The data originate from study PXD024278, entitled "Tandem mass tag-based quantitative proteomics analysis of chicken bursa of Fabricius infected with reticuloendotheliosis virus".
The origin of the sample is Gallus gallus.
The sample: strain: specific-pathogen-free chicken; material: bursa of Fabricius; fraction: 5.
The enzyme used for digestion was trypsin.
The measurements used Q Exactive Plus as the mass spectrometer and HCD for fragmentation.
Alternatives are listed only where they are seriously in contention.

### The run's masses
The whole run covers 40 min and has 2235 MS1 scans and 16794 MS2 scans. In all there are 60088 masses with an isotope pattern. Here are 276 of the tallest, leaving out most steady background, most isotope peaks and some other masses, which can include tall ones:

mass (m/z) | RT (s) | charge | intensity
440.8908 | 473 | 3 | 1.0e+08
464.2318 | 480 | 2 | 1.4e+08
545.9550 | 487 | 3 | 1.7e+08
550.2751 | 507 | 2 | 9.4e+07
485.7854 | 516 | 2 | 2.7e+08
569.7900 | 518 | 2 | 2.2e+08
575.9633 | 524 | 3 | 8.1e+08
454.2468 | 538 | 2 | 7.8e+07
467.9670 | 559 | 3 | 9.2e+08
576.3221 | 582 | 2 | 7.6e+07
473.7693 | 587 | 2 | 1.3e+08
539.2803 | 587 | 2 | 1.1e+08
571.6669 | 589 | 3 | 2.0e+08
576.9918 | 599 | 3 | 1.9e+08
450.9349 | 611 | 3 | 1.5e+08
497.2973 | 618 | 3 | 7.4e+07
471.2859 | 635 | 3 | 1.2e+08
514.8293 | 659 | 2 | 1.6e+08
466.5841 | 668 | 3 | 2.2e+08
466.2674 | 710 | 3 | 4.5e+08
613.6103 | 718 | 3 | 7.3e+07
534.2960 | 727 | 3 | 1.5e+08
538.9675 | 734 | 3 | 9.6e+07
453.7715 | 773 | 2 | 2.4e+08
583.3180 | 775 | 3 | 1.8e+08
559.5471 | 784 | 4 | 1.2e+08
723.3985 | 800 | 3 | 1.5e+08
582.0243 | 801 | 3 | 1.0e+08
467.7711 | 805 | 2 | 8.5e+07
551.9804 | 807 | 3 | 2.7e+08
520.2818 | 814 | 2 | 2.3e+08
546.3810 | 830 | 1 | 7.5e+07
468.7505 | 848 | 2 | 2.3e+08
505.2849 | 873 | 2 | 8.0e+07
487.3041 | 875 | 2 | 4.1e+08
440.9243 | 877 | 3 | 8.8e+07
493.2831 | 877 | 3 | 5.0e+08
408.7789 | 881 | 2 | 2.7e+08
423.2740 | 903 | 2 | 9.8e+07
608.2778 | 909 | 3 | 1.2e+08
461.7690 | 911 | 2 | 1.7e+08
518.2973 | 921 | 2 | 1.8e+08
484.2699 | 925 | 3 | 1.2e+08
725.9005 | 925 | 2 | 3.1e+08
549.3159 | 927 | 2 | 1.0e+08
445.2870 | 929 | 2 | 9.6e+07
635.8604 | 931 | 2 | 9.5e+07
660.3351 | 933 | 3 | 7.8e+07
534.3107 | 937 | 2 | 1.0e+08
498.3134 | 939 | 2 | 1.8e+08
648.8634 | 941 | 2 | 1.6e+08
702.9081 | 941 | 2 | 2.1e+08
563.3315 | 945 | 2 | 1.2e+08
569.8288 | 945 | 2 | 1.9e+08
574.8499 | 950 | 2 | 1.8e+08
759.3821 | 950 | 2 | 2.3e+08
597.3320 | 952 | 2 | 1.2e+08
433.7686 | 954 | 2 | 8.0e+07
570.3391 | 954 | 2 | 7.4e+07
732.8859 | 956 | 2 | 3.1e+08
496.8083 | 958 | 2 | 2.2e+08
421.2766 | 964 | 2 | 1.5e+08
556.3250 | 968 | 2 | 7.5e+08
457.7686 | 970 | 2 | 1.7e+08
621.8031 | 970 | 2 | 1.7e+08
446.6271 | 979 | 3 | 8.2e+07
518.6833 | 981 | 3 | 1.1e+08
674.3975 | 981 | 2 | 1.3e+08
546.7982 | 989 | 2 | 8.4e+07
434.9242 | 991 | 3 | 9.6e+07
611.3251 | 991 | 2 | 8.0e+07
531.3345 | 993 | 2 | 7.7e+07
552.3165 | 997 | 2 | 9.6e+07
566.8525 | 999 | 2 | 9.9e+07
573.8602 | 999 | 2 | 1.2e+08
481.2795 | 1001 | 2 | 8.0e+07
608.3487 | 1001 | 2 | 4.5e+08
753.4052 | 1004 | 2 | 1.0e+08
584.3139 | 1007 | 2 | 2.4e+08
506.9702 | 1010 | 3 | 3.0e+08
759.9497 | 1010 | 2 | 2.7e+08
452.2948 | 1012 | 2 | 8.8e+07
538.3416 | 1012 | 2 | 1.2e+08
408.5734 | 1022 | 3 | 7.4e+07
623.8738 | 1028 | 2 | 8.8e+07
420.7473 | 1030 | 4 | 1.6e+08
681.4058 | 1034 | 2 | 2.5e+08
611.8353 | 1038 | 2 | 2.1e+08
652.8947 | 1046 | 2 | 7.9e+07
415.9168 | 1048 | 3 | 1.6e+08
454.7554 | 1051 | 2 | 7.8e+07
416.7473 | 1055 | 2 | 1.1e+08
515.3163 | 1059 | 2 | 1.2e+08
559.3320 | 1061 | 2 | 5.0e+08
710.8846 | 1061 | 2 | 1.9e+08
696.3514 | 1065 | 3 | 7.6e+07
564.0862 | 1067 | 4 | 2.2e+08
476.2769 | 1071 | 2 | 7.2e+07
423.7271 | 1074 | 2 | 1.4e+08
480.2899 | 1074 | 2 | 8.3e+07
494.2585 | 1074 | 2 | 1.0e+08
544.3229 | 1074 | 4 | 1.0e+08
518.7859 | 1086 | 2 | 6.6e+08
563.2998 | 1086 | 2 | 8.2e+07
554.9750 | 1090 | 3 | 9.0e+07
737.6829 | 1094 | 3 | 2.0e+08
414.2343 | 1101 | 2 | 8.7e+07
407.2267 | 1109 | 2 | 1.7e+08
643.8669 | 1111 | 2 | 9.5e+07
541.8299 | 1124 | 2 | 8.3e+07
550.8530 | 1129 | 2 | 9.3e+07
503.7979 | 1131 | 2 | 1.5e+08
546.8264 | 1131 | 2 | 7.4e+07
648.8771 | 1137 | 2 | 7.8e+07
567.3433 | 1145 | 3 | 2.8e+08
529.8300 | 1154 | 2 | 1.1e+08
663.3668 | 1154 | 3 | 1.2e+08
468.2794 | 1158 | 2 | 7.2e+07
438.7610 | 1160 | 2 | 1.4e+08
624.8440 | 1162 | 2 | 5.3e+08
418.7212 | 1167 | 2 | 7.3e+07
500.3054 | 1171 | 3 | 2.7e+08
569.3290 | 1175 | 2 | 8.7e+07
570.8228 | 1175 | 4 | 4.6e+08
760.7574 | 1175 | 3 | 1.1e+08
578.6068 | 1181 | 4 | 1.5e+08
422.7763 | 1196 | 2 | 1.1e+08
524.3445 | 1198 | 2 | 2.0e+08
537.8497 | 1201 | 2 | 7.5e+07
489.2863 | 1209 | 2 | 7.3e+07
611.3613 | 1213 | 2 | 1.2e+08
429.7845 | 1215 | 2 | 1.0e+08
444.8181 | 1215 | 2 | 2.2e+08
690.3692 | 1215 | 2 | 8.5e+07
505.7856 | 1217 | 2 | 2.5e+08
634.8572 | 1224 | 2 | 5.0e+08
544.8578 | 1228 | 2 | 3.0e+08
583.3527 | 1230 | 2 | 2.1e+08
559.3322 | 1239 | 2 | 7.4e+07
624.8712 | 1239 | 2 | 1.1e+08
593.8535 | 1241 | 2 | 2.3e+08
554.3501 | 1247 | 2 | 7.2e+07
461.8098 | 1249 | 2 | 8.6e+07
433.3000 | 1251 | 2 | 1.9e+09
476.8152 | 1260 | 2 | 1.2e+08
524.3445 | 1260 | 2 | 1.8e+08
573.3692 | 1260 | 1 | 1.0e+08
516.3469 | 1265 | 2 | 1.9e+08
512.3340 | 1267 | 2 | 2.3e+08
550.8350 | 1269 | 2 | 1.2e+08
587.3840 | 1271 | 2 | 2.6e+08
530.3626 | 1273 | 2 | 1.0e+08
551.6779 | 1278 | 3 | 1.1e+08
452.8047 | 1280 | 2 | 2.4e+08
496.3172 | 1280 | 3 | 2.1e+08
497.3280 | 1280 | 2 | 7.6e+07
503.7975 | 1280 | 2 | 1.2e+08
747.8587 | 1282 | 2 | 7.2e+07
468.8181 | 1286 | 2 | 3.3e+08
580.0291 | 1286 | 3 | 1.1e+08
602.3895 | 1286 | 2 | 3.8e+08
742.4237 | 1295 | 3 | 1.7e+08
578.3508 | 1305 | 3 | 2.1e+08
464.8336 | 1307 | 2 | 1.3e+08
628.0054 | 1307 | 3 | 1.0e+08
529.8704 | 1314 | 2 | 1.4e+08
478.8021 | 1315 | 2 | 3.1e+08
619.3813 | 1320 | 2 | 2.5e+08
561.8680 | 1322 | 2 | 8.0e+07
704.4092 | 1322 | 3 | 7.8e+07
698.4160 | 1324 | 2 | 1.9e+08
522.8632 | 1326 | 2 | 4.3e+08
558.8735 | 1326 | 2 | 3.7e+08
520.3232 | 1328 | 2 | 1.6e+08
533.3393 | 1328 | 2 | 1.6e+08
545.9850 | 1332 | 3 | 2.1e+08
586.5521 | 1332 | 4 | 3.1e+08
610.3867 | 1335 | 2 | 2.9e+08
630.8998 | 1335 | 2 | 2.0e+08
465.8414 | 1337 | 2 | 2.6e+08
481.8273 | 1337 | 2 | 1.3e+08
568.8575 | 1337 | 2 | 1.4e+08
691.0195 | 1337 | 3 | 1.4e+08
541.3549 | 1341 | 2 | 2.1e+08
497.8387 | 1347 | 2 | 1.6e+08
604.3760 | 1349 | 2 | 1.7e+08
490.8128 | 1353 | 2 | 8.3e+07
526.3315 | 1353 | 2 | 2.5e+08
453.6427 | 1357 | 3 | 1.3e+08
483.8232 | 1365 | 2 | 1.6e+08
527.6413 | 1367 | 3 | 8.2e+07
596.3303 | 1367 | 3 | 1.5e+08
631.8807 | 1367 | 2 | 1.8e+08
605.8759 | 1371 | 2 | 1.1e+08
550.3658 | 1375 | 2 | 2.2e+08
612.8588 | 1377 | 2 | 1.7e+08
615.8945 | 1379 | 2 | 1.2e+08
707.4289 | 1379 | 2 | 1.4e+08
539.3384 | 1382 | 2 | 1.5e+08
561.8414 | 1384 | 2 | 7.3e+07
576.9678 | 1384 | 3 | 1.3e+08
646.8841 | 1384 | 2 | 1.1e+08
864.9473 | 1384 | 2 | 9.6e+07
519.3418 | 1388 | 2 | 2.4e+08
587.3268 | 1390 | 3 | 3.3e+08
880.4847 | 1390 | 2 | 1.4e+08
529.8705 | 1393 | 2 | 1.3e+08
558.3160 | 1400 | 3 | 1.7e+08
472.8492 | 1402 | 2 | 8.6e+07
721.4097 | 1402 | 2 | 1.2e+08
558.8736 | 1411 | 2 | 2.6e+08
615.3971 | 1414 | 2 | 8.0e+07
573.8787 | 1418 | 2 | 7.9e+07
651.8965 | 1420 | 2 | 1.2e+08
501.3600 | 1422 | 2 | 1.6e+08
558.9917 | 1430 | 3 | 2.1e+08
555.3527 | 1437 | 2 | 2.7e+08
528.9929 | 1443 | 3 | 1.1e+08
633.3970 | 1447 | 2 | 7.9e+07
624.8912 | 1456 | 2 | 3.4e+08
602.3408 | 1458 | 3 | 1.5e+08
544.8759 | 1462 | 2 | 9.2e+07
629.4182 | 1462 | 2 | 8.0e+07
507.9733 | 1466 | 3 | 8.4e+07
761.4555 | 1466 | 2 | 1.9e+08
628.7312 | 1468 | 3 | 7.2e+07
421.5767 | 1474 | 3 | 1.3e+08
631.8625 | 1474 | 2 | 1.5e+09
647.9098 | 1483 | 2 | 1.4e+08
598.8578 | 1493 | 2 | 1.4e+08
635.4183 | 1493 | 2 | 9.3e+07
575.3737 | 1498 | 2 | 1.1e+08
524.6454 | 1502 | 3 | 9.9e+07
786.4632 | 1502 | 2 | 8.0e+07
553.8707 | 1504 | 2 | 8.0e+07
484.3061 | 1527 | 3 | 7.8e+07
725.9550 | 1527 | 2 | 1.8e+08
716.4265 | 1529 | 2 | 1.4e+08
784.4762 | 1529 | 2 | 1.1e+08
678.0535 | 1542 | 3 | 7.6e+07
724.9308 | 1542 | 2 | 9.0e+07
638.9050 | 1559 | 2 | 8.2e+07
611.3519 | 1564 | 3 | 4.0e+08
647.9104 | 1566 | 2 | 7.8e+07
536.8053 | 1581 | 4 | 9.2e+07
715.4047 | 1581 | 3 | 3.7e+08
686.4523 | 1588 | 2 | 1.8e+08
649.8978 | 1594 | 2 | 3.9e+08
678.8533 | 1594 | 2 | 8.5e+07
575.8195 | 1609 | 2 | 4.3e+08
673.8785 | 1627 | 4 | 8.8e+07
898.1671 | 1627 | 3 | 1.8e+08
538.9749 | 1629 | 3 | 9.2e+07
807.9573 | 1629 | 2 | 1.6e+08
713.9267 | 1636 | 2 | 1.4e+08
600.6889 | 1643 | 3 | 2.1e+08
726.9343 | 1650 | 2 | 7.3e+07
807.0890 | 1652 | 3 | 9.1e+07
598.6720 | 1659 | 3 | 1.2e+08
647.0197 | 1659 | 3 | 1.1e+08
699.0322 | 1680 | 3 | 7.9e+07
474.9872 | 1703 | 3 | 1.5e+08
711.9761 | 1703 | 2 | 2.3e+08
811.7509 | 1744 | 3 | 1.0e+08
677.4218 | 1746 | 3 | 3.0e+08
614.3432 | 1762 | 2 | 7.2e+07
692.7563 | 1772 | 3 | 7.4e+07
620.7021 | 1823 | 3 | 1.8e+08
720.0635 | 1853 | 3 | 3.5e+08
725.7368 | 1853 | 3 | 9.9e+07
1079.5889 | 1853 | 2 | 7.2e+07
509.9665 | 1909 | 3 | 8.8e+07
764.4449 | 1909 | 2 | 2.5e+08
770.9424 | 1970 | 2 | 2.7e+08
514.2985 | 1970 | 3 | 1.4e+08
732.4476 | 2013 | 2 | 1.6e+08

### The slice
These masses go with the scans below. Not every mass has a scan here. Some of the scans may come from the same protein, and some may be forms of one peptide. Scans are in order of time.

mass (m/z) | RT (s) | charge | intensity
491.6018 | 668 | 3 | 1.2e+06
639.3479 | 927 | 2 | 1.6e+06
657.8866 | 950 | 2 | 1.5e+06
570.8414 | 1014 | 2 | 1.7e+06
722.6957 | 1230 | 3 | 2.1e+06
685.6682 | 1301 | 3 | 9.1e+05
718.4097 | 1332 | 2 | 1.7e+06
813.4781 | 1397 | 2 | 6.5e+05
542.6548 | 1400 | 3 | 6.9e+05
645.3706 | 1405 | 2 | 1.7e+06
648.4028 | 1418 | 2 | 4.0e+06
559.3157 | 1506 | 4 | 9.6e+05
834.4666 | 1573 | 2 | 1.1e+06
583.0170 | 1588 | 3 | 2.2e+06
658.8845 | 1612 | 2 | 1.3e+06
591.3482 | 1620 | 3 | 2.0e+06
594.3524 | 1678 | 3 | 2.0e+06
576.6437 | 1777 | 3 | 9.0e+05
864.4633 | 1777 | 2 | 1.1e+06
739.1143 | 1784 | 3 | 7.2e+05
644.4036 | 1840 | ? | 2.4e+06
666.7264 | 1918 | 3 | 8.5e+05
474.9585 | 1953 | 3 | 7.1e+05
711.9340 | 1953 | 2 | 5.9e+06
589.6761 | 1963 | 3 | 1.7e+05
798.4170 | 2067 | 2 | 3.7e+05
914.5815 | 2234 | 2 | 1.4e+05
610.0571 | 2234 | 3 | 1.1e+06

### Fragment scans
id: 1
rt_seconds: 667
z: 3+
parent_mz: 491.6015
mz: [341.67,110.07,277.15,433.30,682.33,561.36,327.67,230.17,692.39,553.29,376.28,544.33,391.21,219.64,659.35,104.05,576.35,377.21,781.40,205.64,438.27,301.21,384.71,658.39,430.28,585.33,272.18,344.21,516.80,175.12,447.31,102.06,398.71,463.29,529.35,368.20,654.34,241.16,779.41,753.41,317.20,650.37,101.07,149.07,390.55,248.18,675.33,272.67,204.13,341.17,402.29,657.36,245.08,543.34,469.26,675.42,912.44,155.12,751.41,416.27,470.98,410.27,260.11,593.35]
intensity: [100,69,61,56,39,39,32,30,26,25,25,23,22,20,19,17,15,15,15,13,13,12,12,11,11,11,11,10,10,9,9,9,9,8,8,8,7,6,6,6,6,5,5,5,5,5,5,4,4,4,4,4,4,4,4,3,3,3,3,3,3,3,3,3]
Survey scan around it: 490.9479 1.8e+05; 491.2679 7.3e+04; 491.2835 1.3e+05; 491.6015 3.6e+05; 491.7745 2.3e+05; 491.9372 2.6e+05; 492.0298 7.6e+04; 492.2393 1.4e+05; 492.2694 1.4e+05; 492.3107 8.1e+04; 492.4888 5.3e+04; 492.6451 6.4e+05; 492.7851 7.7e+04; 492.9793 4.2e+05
Top hit: (tmt)-AHDEVMQGK(tmt) [0.99]
Explained peaks:
- 101.07: imm Q
- 102.06: imm E
- 104.05: imm M
- 110.07: imm H
- 219.64: b2^2+
- 230.17: tag ion
- 245.08: int(DE)
- 260.11: int(MQ)
- 272.67: y3-NH3^2+
- 277.15: b3^2+
- 301.21: b1
- 341.67: b4^2+
- 376.28: y1
- 391.21: b5^2+
- 410.27: a2
- 416.27: y2-NH3
- 433.30: y2
- 438.27: b2
- 544.33: y3-NH3
- 553.29: b3
- 561.36: y3
- 654.34: a4
- 682.33: b4
- 692.39: y4
- 753.41: a5
- 781.40: b5
- 912.44: b6

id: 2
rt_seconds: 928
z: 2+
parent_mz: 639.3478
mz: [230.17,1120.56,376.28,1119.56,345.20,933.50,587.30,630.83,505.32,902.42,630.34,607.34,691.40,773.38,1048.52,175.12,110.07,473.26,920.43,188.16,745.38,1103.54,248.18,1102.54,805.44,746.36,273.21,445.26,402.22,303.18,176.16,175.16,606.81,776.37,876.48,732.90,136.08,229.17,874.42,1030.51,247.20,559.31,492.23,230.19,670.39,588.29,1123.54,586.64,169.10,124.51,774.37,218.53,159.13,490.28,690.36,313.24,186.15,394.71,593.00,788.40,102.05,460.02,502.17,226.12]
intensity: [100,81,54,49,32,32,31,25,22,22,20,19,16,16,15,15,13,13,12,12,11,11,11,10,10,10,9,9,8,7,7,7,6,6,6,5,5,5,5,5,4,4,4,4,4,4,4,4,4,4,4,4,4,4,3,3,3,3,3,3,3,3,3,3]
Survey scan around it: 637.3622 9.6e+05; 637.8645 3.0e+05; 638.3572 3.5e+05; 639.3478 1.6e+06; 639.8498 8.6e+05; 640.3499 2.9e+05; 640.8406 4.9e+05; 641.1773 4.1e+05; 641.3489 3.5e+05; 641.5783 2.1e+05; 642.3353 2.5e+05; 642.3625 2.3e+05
Top hit: (tmt)-DGANWEK(tmt) [0.99]
Explained peaks:
- 102.05: imm E
- 230.17: tag ion
- 345.20: b1
- 376.28: y1
- 394.71: y4-NH3^2+
- 402.22: b2
- 445.26: a3
- 473.26: b3
- 505.32: y2
- 559.31: a4
- 587.30: b4
- 630.34: p-H2O^2+
- 630.83: p-NH3^2+
- 691.40: y3
- 745.38: a5
- 773.38: b5
- 805.44: y4
- 874.42: a6
- 876.48: y5
- 902.42: b6
- 933.50: y6

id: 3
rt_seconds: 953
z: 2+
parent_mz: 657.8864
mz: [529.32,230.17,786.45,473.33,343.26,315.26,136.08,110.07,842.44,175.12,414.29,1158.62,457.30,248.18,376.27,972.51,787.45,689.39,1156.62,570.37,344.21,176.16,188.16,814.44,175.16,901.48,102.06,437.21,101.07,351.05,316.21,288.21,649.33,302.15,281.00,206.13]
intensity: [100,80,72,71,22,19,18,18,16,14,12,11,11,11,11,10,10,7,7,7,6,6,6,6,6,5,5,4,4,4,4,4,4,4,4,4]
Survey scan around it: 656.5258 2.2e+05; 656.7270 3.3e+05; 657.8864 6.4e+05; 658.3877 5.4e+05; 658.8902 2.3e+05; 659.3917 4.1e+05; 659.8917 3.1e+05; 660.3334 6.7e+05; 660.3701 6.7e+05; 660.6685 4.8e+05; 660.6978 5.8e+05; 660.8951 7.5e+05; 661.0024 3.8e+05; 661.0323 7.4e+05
Top hit: (tmt)-IADPSEPK(tmt) [0.99]
Explained peaks:
- 102.06: imm E
- 230.17: tag ion
- 315.26: a1
- 343.26: b1
- 376.27: y1
- 414.29: b2
- 473.33: y2
- 529.32: b3
- 689.39: y4
- 786.45: y5
- 842.44: b6
- 901.48: y6
- 972.51: y7

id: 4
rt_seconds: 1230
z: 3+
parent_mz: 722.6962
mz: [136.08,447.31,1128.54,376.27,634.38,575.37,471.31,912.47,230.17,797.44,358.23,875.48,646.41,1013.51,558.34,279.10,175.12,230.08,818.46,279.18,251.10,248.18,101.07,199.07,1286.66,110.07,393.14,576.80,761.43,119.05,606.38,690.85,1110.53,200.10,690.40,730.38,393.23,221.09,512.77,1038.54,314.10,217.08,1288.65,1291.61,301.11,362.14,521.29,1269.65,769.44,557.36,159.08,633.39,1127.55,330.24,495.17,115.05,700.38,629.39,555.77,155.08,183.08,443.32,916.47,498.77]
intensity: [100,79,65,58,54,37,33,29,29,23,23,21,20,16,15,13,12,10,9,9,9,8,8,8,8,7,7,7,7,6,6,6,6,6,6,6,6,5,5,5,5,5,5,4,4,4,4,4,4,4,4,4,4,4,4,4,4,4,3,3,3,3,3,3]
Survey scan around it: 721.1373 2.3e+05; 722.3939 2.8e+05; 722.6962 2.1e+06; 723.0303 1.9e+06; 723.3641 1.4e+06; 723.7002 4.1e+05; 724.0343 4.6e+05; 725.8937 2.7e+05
Top hit: (tmt)-QLYYDTDYGGDAQAK(tmt) [0.99]
Explained peaks:
- 101.07: imm Q
- 115.05: int(GG)
- 136.08: imm Y
- 199.07: int(DT-H2O)
- 200.10: int(AQ)
- 217.08: int(DT)
- 221.09: int(YG)
- 230.08: int(GGD)
- 230.17: tag ion
- 251.10: int(YD-CO)
- 279.10: int(YD)
- 301.11: int(GGDA)
- 330.24: a1
- 358.23: b1
- 376.27: y1
- 393.14: int(DYGG)
- 443.32: a2
- 447.31: y2
- 471.31: b2
- 495.17: int(YDTD)
- 557.36: y3-H2O
- 558.34: y3-NH3
- 575.37: y3
- 606.38: a3
- 629.39: y4-NH3
- 634.38: b3
- 646.41: y4
- 761.43: y5
- 769.44: a4
- 797.44: b4
- 818.46: y6
- 875.48: y7
- 912.47: b5
- 1013.51: b6
- 1038.54: y8
- 1110.53: b7-H2O
- 1128.54: b7
- 1291.61: b8

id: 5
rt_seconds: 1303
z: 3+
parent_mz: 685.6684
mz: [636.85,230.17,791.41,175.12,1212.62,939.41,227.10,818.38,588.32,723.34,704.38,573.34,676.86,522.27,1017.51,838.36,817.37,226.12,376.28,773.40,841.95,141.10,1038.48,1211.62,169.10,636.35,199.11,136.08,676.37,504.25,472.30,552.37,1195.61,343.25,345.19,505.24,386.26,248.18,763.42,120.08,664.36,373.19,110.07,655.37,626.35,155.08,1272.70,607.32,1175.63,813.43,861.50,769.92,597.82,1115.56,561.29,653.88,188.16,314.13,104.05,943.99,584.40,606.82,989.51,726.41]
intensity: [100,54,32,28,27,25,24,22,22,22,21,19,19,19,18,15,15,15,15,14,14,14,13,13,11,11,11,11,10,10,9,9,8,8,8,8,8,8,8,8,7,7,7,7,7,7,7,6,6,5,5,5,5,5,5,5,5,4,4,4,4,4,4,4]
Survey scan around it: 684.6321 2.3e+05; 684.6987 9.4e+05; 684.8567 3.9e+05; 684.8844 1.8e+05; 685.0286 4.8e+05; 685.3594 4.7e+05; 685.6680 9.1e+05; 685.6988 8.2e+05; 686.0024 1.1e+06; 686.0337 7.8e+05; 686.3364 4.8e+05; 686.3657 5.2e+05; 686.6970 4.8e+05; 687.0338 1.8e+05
Top hit: (tmt)-IETMSPEVTDSNPYSR [0.99]
Explained peaks:
- 104.05: imm M
- 136.08: imm Y
- 175.12: y1
- 230.17: tag ion
- 314.13: int(SPE)
- 343.25: b1
- 472.30: b2
- 504.25: y4-H2O
- 505.24: y4-NH3
- 522.27: y4
- 573.34: b3
- 704.38: b4
- 723.34: y6
- 763.42: a5
- 773.40: b5-H2O
- 791.41: b5
- 838.36: y7
- 939.41: y8
- 989.51: a7
- 1017.51: b7
- 1038.48: y9

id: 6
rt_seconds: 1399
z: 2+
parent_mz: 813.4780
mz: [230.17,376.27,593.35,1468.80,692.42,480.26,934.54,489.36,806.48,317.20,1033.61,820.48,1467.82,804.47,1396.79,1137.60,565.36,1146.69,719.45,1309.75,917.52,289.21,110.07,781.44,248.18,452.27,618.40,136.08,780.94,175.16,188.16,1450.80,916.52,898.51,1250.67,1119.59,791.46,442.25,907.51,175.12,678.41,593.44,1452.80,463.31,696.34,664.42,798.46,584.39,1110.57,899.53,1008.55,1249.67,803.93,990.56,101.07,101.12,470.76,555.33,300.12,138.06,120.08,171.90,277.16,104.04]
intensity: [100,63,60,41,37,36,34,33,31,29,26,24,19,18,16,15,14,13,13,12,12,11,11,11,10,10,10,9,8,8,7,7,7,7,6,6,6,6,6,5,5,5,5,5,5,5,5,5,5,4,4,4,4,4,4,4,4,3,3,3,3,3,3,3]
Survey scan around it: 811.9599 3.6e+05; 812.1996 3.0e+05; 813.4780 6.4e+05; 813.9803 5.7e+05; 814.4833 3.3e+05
Top hit: (tmt)-SYLVQSTELK(tmt) [0.99]
Explained peaks:
- 101.07: imm Q
- 136.08: imm Y
- 230.17: tag ion
- 277.16: int(YL)
- 289.21: a1
- 317.20: b1
- 376.27: y1
- 452.27: a2
- 480.26: b2
- 489.36: y2
- 565.36: a3
- 593.35: b3
- 618.40: y3
- 664.42: a4
- 692.42: b4
- 719.45: y4
- 804.47: p-H2O^2+
- 806.48: y5
- 820.48: b5
- 907.51: b6
- 916.52: y6-H2O
- 917.52: y6-NH3
- 934.54: y6
- 1008.55: b7
- 1033.61: y7
- 1119.59: b8-H2O
- 1137.60: b8
- 1146.69: y8
- 1250.67: b9
- 1309.75: y9

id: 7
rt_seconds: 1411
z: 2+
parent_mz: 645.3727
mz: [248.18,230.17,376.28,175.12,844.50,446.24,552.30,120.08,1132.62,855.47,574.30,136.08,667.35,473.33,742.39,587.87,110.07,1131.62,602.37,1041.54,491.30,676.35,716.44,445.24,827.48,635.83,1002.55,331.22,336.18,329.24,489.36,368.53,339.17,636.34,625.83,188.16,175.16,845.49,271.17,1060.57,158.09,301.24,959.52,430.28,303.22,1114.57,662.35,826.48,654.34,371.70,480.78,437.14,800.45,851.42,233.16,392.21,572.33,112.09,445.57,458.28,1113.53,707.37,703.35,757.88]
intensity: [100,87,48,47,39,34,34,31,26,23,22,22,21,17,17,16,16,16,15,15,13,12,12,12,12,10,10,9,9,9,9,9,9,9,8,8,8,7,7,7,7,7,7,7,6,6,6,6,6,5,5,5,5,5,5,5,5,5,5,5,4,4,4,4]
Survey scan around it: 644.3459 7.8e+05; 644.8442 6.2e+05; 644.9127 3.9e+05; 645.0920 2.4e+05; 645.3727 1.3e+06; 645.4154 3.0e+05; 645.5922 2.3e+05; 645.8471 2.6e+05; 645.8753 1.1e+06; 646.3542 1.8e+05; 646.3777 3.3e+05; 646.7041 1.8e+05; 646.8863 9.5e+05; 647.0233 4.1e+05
Top hit: (tmt)-TDQPALFIR [0.99]
Explained peaks:
- 112.09: imm R-NH3
- 120.08: imm F
- 158.09: y1-NH3
- 175.12: y1
- 230.17: tag ion
- 271.17: y2-NH3
- 303.22: a1
- 331.22: b1
- 446.24: b2
- 574.30: b3
- 602.37: y5-NH3
- 716.44: y6
- 742.39: b5
- 827.48: y7-NH3
- 844.50: y7
- 855.47: b6
- 959.52: y8
- 1002.55: b7

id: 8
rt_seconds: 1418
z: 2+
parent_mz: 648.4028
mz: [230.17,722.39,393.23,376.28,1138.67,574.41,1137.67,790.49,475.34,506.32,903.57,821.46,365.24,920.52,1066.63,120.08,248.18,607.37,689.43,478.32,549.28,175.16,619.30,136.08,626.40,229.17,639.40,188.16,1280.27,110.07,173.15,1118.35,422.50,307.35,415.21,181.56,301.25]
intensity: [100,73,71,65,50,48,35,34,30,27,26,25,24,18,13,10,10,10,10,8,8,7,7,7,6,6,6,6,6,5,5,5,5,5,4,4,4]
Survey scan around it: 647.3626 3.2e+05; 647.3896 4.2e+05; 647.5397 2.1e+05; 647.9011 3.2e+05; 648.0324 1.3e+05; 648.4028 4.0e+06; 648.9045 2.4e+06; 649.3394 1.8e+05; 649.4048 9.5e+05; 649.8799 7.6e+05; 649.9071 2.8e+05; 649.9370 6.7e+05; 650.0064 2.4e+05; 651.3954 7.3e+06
Top hit: (tmt)-YITDVVK(tmt) [0.99]
Explained peaks:
- 136.08: imm Y
- 230.17: tag ion
- 365.24: a1
- 376.28: y1
- 393.23: b1
- 415.21: int(TDVV)
- 475.34: y2
- 478.32: a2
- 506.32: b2
- 574.41: y3
- 607.37: b3
- 639.40: p-H2O^2+
- 689.43: y4
- 722.39: b4
- 790.49: y5
- 821.46: b5
- 903.57: y6
- 920.52: b6

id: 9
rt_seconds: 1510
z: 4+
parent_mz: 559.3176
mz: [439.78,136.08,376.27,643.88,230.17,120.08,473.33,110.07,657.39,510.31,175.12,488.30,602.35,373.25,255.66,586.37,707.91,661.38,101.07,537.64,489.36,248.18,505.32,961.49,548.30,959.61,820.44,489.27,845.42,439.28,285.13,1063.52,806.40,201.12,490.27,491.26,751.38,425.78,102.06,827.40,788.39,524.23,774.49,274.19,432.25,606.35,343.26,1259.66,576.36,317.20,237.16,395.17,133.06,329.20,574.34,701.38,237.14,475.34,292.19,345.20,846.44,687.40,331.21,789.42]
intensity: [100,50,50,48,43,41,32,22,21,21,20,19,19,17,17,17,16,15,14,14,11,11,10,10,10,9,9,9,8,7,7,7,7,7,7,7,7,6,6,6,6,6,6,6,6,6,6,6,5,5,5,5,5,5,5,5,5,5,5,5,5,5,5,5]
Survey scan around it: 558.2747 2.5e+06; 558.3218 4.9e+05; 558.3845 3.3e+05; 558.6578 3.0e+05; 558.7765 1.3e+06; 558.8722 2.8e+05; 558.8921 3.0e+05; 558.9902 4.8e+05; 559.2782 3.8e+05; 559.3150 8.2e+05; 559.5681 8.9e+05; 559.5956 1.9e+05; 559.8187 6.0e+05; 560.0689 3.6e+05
Top hit: (tmt)-K(tmt)FSGPPVDQYFHVVR [0.99]
Explained peaks:
- 101.07: imm Q
- 110.07: imm H
- 120.08: imm F
- 136.08: imm Y
- 175.12: y1
- 230.17: tag ion
- 237.14: int(HV)
- 255.66: y4^2+
- 274.19: y2
- 285.13: int(FH)
- 329.20: y5^2+
- 373.25: y3
- 439.78: b4^2+
- 488.30: b5^2+
- 510.31: y4
- 586.37: b7^2+
- 643.88: b8^2+
- 657.39: y5
- 707.91: b9^2+
- 820.44: y6
- 1063.52: y8
- 1259.66: y10

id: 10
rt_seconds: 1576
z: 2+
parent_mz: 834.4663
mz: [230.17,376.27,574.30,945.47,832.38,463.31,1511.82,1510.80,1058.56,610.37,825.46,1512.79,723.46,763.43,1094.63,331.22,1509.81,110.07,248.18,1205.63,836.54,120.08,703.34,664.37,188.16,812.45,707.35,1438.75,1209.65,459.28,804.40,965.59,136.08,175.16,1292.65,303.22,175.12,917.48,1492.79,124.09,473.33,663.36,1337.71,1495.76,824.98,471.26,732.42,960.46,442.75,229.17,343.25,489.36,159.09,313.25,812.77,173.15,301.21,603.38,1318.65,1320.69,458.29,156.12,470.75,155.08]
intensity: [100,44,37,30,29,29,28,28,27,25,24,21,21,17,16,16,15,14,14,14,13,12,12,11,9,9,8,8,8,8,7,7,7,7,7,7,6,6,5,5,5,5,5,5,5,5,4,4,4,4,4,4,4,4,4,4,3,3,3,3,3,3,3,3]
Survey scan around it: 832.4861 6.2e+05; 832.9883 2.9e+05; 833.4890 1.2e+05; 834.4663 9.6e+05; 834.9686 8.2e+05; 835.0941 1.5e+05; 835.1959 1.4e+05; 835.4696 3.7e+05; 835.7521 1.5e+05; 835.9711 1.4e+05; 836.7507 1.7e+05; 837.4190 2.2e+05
Top hit: (tmt)-TQDEELLFSK(tmt) [0.99]
Explained peaks:
- 120.08: imm F
- 230.17: tag ion
- 303.22: a1
- 331.22: b1
- 376.27: y1
- 459.28: b2
- 463.31: y2
- 574.30: b3
- 610.37: y3
- 703.34: b4
- 723.46: y4
- 804.40: a5
- 825.46: p-H2O^2+
- 832.38: b5
- 836.54: y5
- 945.47: b6
- 965.59: y6
- 1058.56: b7
- 1094.63: y7
- 1205.63: b8
- 1209.65: y8
- 1292.65: b9
- 1320.69: y9-NH3
- 1337.71: y9

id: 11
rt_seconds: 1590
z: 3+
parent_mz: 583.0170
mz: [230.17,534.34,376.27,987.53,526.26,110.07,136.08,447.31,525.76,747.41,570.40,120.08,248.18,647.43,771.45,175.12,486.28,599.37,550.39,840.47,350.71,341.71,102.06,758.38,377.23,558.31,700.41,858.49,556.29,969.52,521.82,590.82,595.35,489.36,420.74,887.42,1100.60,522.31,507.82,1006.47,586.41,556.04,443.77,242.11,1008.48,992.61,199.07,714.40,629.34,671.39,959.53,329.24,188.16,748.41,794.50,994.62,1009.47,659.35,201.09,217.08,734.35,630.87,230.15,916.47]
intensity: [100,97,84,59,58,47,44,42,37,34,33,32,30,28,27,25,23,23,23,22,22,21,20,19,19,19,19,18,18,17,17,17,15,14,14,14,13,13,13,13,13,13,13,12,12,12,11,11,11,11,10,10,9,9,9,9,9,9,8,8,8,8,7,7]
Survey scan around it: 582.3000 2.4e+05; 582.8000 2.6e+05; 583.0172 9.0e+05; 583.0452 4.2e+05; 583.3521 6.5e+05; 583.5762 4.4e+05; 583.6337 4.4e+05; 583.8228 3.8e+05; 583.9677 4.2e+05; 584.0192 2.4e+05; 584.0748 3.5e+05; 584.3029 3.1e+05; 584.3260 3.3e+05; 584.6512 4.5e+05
Top hit: (tmt)-QQITASELLSAK(tmt) [0.99]
Explained peaks:
- 102.06: imm E
- 230.17: tag ion
- 376.27: y1
- 447.31: y2
- 486.28: b2
- 534.34: y3
- 599.37: b3
- 647.43: y4
- 700.41: b4
- 771.45: b5
- 840.47: b6-H2O
- 858.49: b6
- 959.53: a7
- 969.52: b7-H2O
- 987.53: b7
- 1100.60: b8

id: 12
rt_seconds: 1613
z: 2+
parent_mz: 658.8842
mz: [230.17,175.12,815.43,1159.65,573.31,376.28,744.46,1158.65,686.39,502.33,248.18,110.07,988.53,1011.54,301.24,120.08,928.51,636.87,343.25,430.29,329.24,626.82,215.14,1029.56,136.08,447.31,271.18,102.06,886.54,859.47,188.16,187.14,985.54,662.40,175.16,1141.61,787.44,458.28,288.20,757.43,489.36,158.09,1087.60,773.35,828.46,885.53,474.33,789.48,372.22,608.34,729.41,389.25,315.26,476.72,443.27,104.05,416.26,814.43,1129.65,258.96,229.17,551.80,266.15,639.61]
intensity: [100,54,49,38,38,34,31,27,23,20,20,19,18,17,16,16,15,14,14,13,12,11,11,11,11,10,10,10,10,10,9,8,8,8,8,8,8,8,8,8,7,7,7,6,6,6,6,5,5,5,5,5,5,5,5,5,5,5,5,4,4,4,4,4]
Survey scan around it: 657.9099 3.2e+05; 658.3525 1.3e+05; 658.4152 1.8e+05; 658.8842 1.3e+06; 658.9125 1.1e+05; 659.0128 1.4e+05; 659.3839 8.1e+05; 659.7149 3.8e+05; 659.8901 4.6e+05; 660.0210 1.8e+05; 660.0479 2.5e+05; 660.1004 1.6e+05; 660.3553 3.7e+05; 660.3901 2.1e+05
Top hit: (tmt)-VEDLELTIR [0.99]
Explained peaks:
- 102.06: imm E
- 158.09: y1-NH3
- 175.12: y1
- 187.14: int(LT-CO)
- 215.14: int(LT)
- 230.17: tag ion
- 271.18: y2-NH3
- 288.20: y2
- 301.24: a1
- 329.24: b1
- 372.22: y3-NH3
- 389.25: y3
- 430.29: a2
- 458.28: b2
- 502.33: y4
- 573.31: b3
- 686.39: b4
- 744.46: y6
- 787.44: a5
- 815.43: b5
- 859.47: y7
- 928.51: b6
- 988.53: y8
- 1011.54: b7-H2O
- 1029.56: b7

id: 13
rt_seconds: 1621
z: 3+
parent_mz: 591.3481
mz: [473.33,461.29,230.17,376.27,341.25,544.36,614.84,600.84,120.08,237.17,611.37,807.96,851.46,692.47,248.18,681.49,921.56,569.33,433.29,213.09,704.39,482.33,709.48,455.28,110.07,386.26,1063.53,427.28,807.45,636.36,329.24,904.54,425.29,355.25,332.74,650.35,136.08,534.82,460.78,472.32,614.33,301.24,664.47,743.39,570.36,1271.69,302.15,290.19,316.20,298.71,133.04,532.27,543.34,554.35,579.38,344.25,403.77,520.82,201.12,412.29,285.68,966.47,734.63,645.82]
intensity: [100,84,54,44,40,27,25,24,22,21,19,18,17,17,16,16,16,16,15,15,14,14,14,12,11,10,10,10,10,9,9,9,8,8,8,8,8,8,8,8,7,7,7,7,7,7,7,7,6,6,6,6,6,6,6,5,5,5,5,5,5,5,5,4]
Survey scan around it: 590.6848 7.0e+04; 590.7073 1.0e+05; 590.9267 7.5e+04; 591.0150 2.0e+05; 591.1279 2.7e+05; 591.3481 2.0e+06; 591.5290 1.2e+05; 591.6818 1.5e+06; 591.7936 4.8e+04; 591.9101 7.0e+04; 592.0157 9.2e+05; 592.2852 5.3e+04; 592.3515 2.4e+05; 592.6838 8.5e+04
Top hit: (tmt)-RIPIPDFC(cam)APK(tmt) [0.99]
Explained peaks:
- 120.08: imm F
- 133.04: imm C(cam)
- 213.09: int(PD)
- 230.17: tag ion
- 237.17: y2^2+
- 290.19: b3-NH3^2+
- 298.71: b3^2+
- 355.25: b4^2+
- 376.27: y1
- 386.26: b1
- 403.77: b5^2+
- 461.29: b6^2+
- 473.33: y2
- 482.33: b2-NH3
- 532.27: y7^2+
- 534.82: b7^2+
- 544.36: y3
- 579.38: b3-NH3
- 614.84: b8^2+
- 650.35: b9^2+
- 681.49: a4
- 692.47: b4-NH3
- 704.39: y4
- 709.48: b4
- 851.46: y5
- 904.54: b6-NH3
- 921.56: b6
- 966.47: y6
- 1063.53: y7

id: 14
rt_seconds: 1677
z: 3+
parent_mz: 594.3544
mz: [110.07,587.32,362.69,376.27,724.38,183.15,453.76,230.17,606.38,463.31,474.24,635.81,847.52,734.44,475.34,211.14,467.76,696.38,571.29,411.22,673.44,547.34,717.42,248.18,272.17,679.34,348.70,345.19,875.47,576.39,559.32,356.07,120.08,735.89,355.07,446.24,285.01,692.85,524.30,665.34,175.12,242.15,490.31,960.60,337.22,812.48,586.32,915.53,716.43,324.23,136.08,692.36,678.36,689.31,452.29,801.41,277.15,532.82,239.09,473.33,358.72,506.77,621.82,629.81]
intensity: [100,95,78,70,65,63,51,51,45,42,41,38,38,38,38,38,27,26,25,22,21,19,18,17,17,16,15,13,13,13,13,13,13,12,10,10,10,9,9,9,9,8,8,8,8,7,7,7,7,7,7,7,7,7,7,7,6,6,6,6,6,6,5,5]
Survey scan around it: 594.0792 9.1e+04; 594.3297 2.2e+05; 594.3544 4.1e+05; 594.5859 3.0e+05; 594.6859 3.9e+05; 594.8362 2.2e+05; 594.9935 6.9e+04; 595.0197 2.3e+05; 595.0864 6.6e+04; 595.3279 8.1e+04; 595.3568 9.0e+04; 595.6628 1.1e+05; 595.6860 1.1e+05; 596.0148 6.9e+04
Top hit: (tmt)-DELHPLLQMVK(tmt) [0.90]
Explained peaks:
- 110.07: imm H
- 183.15: int(PL-CO)
- 211.14: int(PL)
- 230.17: tag ion
- 242.15: int(LQ)
- 324.23: int(PLL)
- 345.19: b1
- 362.69: b4^2+
- 376.27: y1
- 411.22: b5^2+
- 446.24: a2
- 452.29: int(PLLQ)
- 467.76: b6^2+
- 474.24: b2
- 475.34: y2
- 524.30: b7^2+
- 559.32: a3
- 587.32: b3
- 606.38: y3
- 696.38: a4
- 716.43: y4-H2O
- 717.42: y4-NH3
- 724.38: b4
- 734.44: y4
- 847.52: y5
- 960.60: y6

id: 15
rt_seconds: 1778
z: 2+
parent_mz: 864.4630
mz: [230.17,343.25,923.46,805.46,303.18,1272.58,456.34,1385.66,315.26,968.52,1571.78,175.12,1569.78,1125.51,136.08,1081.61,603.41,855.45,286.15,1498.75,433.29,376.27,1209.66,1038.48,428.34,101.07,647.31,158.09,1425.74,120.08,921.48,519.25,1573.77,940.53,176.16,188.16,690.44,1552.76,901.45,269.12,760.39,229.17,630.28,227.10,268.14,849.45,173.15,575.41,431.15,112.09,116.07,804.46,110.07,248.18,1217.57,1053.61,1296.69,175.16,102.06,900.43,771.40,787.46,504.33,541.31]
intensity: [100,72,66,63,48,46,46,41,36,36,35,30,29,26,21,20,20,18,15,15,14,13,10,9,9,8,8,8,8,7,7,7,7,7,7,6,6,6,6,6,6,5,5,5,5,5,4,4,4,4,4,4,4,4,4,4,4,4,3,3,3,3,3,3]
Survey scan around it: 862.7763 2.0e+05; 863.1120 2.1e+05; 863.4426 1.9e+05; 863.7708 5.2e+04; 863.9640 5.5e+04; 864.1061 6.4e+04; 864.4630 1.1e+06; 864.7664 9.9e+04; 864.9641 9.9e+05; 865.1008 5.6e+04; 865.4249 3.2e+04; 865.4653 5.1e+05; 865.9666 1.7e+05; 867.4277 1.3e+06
Top hit: (tmt)-LLFSDYIQSEQR [0.99]
Explained peaks:
- 101.07: imm Q
- 102.06: imm E
- 112.09: imm R-NH3
- 120.08: imm F
- 136.08: imm Y
- 158.09: y1-NH3
- 175.12: y1
- 230.17: tag ion
- 286.15: y2-NH3
- 303.18: y2
- 315.26: a1
- 343.25: b1
- 428.34: a2
- 456.34: b2
- 519.25: y4
- 575.41: a3
- 603.41: b3
- 630.28: y5-NH3
- 647.31: y5
- 690.44: b4
- 760.39: y6
- 787.46: b5-H2O
- 805.46: b5
- 855.45: p-H2O^2+
- 923.46: y7
- 940.53: a6
- 968.52: b6
- 1038.48: y8
- 1053.61: a7
- 1081.61: b7
- 1125.51: y9
- 1209.66: b8
- 1272.58: y10
- 1296.69: b9
- 1385.66: y11
- 1425.74: b10

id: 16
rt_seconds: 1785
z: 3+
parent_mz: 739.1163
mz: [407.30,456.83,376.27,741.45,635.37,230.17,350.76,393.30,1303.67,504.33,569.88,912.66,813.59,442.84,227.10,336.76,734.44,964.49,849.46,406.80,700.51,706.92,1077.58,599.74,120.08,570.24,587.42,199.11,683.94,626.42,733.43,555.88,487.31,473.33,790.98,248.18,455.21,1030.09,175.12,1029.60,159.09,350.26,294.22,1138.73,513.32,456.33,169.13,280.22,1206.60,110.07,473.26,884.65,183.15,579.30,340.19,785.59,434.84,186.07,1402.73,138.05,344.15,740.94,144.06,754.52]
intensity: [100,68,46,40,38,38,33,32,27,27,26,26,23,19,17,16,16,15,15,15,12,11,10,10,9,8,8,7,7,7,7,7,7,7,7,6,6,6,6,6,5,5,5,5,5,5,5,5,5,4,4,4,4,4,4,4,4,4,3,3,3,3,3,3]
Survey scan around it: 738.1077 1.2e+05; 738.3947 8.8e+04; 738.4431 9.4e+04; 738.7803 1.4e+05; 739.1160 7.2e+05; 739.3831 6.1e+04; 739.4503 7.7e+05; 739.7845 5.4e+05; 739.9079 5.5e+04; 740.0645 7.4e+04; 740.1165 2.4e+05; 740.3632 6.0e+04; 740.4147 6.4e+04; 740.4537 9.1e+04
Top hit: (tmt)-K(tmt)LIVPEIDDVMQK(tmt) [0.99]
Explained peaks:
- 199.11: int(PE-CO)
- 227.10: int(PE)
- 230.17: tag ion
- 294.22: b1^2+
- 340.19: int(PEI)
- 344.15: int(IDD)
- 350.76: b2^2+
- 376.27: y1
- 407.30: b3^2+
- 455.21: int(PEID)
- 456.83: b4^2+
- 487.31: y2-NH3
- 504.33: y2
- 569.88: b6^2+
- 570.24: int(PEIDD)
- 587.42: b1
- 626.42: b7^2+
- 635.37: y3
- 683.94: b8^2+
- 700.51: b2
- 733.43: p-NH3^3+
- 734.44: y4
- 741.45: b9^2+
- 785.59: a3
- 790.98: b10^2+
- 813.59: b3
- 849.46: y5
- 912.66: b4
- 964.49: y6
- 1077.58: y7
- 1303.67: y9

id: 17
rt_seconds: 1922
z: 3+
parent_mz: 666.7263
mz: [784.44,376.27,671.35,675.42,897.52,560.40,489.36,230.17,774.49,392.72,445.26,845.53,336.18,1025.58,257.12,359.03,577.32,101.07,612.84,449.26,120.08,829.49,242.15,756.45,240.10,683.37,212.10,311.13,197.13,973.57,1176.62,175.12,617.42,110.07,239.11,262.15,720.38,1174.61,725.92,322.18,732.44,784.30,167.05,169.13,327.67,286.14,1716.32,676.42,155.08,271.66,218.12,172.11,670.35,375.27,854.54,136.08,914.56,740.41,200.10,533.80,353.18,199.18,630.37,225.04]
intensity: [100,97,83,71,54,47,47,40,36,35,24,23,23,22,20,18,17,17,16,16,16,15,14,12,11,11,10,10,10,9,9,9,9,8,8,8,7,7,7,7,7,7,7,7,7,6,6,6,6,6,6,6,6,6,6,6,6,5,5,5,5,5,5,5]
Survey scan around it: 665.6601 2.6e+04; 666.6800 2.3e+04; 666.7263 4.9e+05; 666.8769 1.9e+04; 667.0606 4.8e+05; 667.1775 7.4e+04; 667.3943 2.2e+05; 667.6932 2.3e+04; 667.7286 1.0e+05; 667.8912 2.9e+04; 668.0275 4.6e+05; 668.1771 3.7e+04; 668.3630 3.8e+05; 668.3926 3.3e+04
Top hit: (tmt)-TNPELLQQAVDALK(tmt) [0.99]
Explained peaks:
- 101.07: imm Q
- 172.11: int(QA-CO)
- 200.10: int(QA)
- 212.10: int(NP)
- 230.17: tag ion
- 242.15: int(LQ)
- 257.12: int(QQ)
- 286.14: int(AVD)
- 376.27: y1
- 445.26: b2
- 489.36: y2
- 560.40: y3
- 671.35: b4
- 675.42: y4
- 756.45: a5
- 774.49: y5
- 784.44: b5
- 845.53: y6
- 897.52: b6
- 1025.58: b7

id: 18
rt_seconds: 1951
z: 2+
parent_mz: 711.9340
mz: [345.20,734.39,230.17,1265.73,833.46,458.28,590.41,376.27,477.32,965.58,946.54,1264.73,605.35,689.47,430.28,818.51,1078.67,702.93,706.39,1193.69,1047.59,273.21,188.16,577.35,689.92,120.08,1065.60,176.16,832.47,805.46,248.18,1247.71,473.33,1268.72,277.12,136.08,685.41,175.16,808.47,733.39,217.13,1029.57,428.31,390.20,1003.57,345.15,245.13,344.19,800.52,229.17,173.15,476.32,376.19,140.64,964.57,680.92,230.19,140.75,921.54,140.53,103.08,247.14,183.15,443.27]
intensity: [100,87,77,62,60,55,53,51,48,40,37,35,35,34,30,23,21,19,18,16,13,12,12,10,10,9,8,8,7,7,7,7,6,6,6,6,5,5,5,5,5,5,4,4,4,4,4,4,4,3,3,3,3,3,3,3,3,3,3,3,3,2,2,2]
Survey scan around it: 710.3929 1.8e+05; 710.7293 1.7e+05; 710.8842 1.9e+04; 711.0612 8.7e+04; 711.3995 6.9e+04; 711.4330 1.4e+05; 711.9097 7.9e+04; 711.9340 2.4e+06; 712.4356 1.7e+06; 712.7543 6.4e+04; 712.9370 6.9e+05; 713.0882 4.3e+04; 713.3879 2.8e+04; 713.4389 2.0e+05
Top hit: (tmt)-DIFEVLTK(tmt) [0.99]
Explained peaks:
- 120.08: imm F
- 230.17: tag ion
- 277.12: int(FE)
- 345.20: b1
- 376.19: int(FEV)
- 376.27: y1
- 390.20: int(IFE)
- 430.28: a2
- 458.28: b2
- 477.32: y2
- 577.35: a3
- 590.41: y3
- 605.35: b3
- 689.47: y4
- 702.93: p-H2O^2+
- 706.39: a4
- 734.39: b4
- 805.46: a5
- 818.51: y5
- 833.46: b5
- 946.54: b6
- 965.58: y6
- 1029.57: b7-H2O
- 1047.59: b7
- 1078.67: y7

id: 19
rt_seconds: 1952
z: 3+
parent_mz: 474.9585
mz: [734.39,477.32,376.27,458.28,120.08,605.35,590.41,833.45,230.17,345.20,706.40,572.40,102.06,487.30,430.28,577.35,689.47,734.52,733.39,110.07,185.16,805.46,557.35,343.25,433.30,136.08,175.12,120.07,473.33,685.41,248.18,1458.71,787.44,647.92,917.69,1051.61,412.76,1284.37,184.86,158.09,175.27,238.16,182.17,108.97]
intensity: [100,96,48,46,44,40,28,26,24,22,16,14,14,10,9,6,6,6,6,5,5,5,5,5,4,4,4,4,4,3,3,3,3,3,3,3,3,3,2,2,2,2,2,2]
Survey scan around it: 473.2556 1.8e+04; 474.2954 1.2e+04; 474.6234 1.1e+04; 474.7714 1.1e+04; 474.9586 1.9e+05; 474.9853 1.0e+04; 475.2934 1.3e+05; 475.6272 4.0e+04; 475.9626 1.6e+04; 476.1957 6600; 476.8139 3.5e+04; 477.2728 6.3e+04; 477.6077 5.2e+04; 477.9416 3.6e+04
Same neutral mass as scan 18, in a different charge state and at about the same time. Shared peaks include scan 18's b2, b3, b4, b5, y1, y2, y3 and y4.
Top hit: (tmt)-DIFEVLTK(tmt) [0.99]
Explained peaks:
- 102.06: imm E
- 120.08: imm F
- 230.17: tag ion
- 345.20: b1
- 376.27: y1
- 430.28: a2
- 458.28: b2
- 477.32: y2
- 572.40: y3-H2O
- 577.35: a3
- 590.41: y3
- 605.35: b3
- 689.47: y4
- 706.40: a4
- 734.39: b4
- 805.46: a5
- 833.45: b5

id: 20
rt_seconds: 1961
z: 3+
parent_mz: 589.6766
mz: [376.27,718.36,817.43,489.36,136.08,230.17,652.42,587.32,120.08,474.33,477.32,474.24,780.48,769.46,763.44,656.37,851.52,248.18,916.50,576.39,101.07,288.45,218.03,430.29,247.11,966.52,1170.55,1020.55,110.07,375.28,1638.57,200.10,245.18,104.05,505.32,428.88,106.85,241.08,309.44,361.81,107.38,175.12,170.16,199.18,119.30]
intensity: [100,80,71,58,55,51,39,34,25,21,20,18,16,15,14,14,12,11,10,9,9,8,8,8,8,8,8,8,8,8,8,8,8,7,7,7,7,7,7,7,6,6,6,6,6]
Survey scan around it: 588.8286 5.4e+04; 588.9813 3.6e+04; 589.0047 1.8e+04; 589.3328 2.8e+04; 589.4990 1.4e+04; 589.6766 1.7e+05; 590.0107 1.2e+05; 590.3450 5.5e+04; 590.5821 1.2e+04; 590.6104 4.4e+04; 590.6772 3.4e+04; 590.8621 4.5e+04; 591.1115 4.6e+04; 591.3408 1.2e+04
Top hit: (tmt)-EDLMVVAQYIK(tmt) [0.99]
Explained peaks:
- 101.07: imm Q
- 104.05: imm M
- 136.08: imm Y
- 200.10: int(AQ)
- 230.17: tag ion
- 245.18: y2^2+
- 376.27: y1
- 474.24: b2
- 489.36: y2
- 587.32: b3
- 652.42: y3
- 718.36: b4
- 763.44: y4-NH3
- 780.48: y4
- 817.43: b5
- 851.52: y5
- 916.50: b6

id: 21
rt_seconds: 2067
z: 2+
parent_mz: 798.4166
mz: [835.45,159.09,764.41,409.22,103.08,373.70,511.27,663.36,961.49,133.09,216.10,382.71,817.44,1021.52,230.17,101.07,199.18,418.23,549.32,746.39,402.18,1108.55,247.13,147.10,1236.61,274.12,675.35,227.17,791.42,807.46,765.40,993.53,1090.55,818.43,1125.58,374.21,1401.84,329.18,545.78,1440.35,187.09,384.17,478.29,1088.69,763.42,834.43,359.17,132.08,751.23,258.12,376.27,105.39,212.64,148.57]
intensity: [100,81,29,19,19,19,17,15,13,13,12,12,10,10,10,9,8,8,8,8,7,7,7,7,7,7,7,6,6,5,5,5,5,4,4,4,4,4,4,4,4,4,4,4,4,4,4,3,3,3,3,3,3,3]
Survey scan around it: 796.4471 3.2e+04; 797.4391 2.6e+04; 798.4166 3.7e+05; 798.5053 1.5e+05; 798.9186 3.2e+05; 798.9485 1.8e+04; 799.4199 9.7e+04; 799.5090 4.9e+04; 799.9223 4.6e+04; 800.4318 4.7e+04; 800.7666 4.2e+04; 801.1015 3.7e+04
Top hit: (tmt)-TFANTAWSQLLD [0.99]
Explained peaks:
- 101.07: imm Q
- 159.09: imm W
- 199.18: int(LL-CO)
- 216.10: int(NT)
- 227.17: int(LL)
- 230.17: tag ion
- 247.13: y2
- 258.12: int(AW)
- 274.12: int(WS)
- 329.18: int(SQL)
- 359.17: int(TAW)
- 384.17: int(WSQ-H2O)
- 402.18: int(WSQ)
- 478.29: b2
- 549.32: b3
- 663.36: b4
- 746.39: b5-H2O
- 764.41: b5
- 807.46: a6
- 817.44: b6-H2O
- 818.43: b6-NH3
- 835.45: b6
- 993.53: a7
- 1021.52: b7
- 1090.55: b8-H2O
- 1108.55: b8
- 1236.61: b9

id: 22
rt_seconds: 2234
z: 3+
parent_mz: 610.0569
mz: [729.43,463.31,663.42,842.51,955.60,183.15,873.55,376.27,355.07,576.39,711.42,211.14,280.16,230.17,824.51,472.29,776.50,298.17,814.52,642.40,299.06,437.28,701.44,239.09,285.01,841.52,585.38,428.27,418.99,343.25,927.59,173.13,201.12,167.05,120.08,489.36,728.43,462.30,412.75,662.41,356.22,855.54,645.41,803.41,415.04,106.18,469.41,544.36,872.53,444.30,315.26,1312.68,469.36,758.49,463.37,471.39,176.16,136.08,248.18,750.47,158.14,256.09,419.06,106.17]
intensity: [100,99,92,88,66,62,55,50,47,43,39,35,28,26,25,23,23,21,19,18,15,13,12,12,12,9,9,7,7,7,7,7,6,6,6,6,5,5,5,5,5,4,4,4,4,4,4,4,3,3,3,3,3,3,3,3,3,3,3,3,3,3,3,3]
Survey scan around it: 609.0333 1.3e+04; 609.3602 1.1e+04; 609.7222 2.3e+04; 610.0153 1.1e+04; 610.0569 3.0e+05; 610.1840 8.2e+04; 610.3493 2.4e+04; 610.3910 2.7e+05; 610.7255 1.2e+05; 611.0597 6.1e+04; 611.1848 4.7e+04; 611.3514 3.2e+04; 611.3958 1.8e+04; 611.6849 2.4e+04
Top hit: (tmt)-LELGSLLPLSLSK(tmt) [0.99]
Explained peaks:
- 173.13: int(SL-CO)
- 183.15: int(LP-CO)
- 201.12: int(SL)
- 211.14: int(LP)
- 230.17: tag ion
- 280.16: int(PLS-H2O)
- 298.17: int(PLS)
- 315.26: a1
- 343.25: b1
- 376.27: y1
- 428.27: y6-H2O^2+
- 437.28: y6^2+
- 444.30: a2
- 463.31: y2
- 472.29: b2
- 576.39: y3
- 585.38: b3
- 642.40: b4
- 645.41: y4-H2O
- 663.42: y4
- 701.44: a5
- 711.42: b5-H2O
- 729.43: b5
- 758.49: y5-H2O
- 776.50: y5
- 814.52: a6
- 824.51: b6-H2O
- 842.51: b6
- 873.55: y6
- 955.60: b7

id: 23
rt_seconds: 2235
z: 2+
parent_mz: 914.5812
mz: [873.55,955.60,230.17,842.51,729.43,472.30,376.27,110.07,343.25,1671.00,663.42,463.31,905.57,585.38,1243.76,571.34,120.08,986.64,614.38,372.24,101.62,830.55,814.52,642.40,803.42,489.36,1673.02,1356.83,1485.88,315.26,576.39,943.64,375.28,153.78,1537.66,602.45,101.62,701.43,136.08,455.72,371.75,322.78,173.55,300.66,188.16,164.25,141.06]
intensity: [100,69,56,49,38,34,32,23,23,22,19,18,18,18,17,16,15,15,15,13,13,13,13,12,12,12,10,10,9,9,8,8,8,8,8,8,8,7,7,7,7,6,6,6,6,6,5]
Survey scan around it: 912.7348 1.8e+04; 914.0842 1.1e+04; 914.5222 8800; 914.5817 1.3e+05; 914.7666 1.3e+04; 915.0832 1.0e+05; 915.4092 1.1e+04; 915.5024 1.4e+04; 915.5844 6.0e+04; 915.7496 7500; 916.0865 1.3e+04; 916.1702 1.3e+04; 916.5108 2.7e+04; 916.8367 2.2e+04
The same neutral mass as scan 22, at another charge and at about the same time. Recurring here: scan 22's b5, b6, b7, y1, y2, y3, y4 and y6.
Top hit: (tmt)-LELGSLLPLSLSK(tmt) [0.99]
Explained peaks:
- 230.17: tag ion
- 315.26: a1
- 343.25: b1
- 376.27: y1
- 463.31: y2
- 472.30: b2
- 576.39: y3
- 585.38: b3
- 642.40: b4
- 663.42: y4
- 729.43: b5
- 814.52: a6
- 842.51: b6
- 873.55: y6
- 905.57: p-H2O^2+
- 955.60: b7
- 986.64: y7
- 1243.76: y10
- 1485.88: y12

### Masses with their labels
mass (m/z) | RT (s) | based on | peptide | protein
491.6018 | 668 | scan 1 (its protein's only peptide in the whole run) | (tmt)-AHDEVMQGK(tmt) | SMG6 (rests on one peptide)
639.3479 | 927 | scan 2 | (tmt)-DGANWEK(tmt) | MTM1
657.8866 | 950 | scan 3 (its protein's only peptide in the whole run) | (tmt)-IADPSEPK(tmt) | RTEL1 (rests on one peptide)
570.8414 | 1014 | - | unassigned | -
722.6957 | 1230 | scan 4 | (tmt)-QLYYDTDYGGDAQAK(tmt) | UTP3
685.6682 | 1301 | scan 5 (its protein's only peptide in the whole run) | (tmt)-IETMSPEVTDSNPYSR | UBA5 (rests on one peptide)
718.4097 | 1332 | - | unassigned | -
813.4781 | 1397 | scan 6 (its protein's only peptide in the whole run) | (tmt)-SYLVQSTELK(tmt) | RIN3 (rests on one peptide)
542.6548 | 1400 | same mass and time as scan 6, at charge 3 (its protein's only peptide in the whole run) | (tmt)-SYLVQSTELK(tmt) | RIN3 (rests on one peptide)
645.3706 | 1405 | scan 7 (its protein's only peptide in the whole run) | (tmt)-TDQPALFIR | MST1 (rests on one peptide)
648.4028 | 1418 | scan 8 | (tmt)-YITDVVK(tmt) | UTP20
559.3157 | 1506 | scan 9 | (tmt)-K(tmt)FSGPPVDQYFHVVR | CARS
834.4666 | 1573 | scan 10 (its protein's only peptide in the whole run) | (tmt)-TQDEELLFSK(tmt) | AGT (rests on one peptide)
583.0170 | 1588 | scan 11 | (tmt)-QQITASELLSAK(tmt) | Epiplakin 1 (A0A8V0XU44)
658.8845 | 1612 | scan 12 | (tmt)-VEDLELTIR | PALD1
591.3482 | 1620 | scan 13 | (tmt)-RIPIPDFC(cam)APK(tmt) | PALD1
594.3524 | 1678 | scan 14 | (tmt)-DELHPLLQMVK(tmt) | UTP3
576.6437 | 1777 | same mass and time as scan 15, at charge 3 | (tmt)-LLFSDYIQSEQR | Epiplakin 1 (A0A8V0XU44)
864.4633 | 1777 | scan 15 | (tmt)-LLFSDYIQSEQR | Epiplakin 1 (A0A8V0XU44)
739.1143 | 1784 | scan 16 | (tmt)-K(tmt)LIVPEIDDVMQK(tmt) | UTP20
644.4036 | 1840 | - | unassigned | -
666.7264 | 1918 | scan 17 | (tmt)-TNPELLQQAVDALK(tmt) | TNFAIP2
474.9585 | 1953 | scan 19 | (tmt)-DIFEVLTK(tmt) | MTM1
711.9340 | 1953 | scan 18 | (tmt)-DIFEVLTK(tmt) | MTM1
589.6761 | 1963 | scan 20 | (tmt)-EDLMVVAQYIK(tmt) | TNFAIP2
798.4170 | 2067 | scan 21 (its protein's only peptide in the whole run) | (tmt)-TFANTAWSQLLD | Peptide deformylase (A0A3Q3AMM4) (rests on one peptide)
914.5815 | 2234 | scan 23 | (tmt)-LELGSLLPLSLSK(tmt) | TNFAIP2
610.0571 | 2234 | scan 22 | (tmt)-LELGSLLPLSLSK(tmt) | TNFAIP2

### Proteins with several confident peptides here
- Scans 2, 18 and 19: 2 peptides of Myotubularin (MTM1, A0A8V0YDK9). These scans cover residues 37-43 and 144-151 of its 615 residues.
- Scans 4 and 14: 2 peptides of UTP3 small subunit processome component (UTP3, A0A3Q2U489). These scans cover residues 172-186 and 283-293 of its 531 residues.
- Scans 8 and 16: 2 peptides of UTP20 small subunit processome component (UTP20, A0A8V0YC22). These scans cover residues 1434-1440 and 2247-2259 of its 2801 residues.
- Scans 11 and 15: 2 peptides of Epiplakin 1 (LOC121109863, A0A8V0XU44). These scans cover residues 557-568 and 2226-2237 of its 3373 residues.
- Scans 12 and 13: 2 peptides of Paladin (PALD1, Q8JHZ8). These scans cover residues 200-208 and 636-646 of its 868 residues.
- Scans 17, 20, 22 and 23: 3 peptides of TNF alpha induced protein 2 (TNFAIP2, A0A8V0YSZ0). These scans cover residues 176-189, 259-269 and 335-347 of its 688 residues.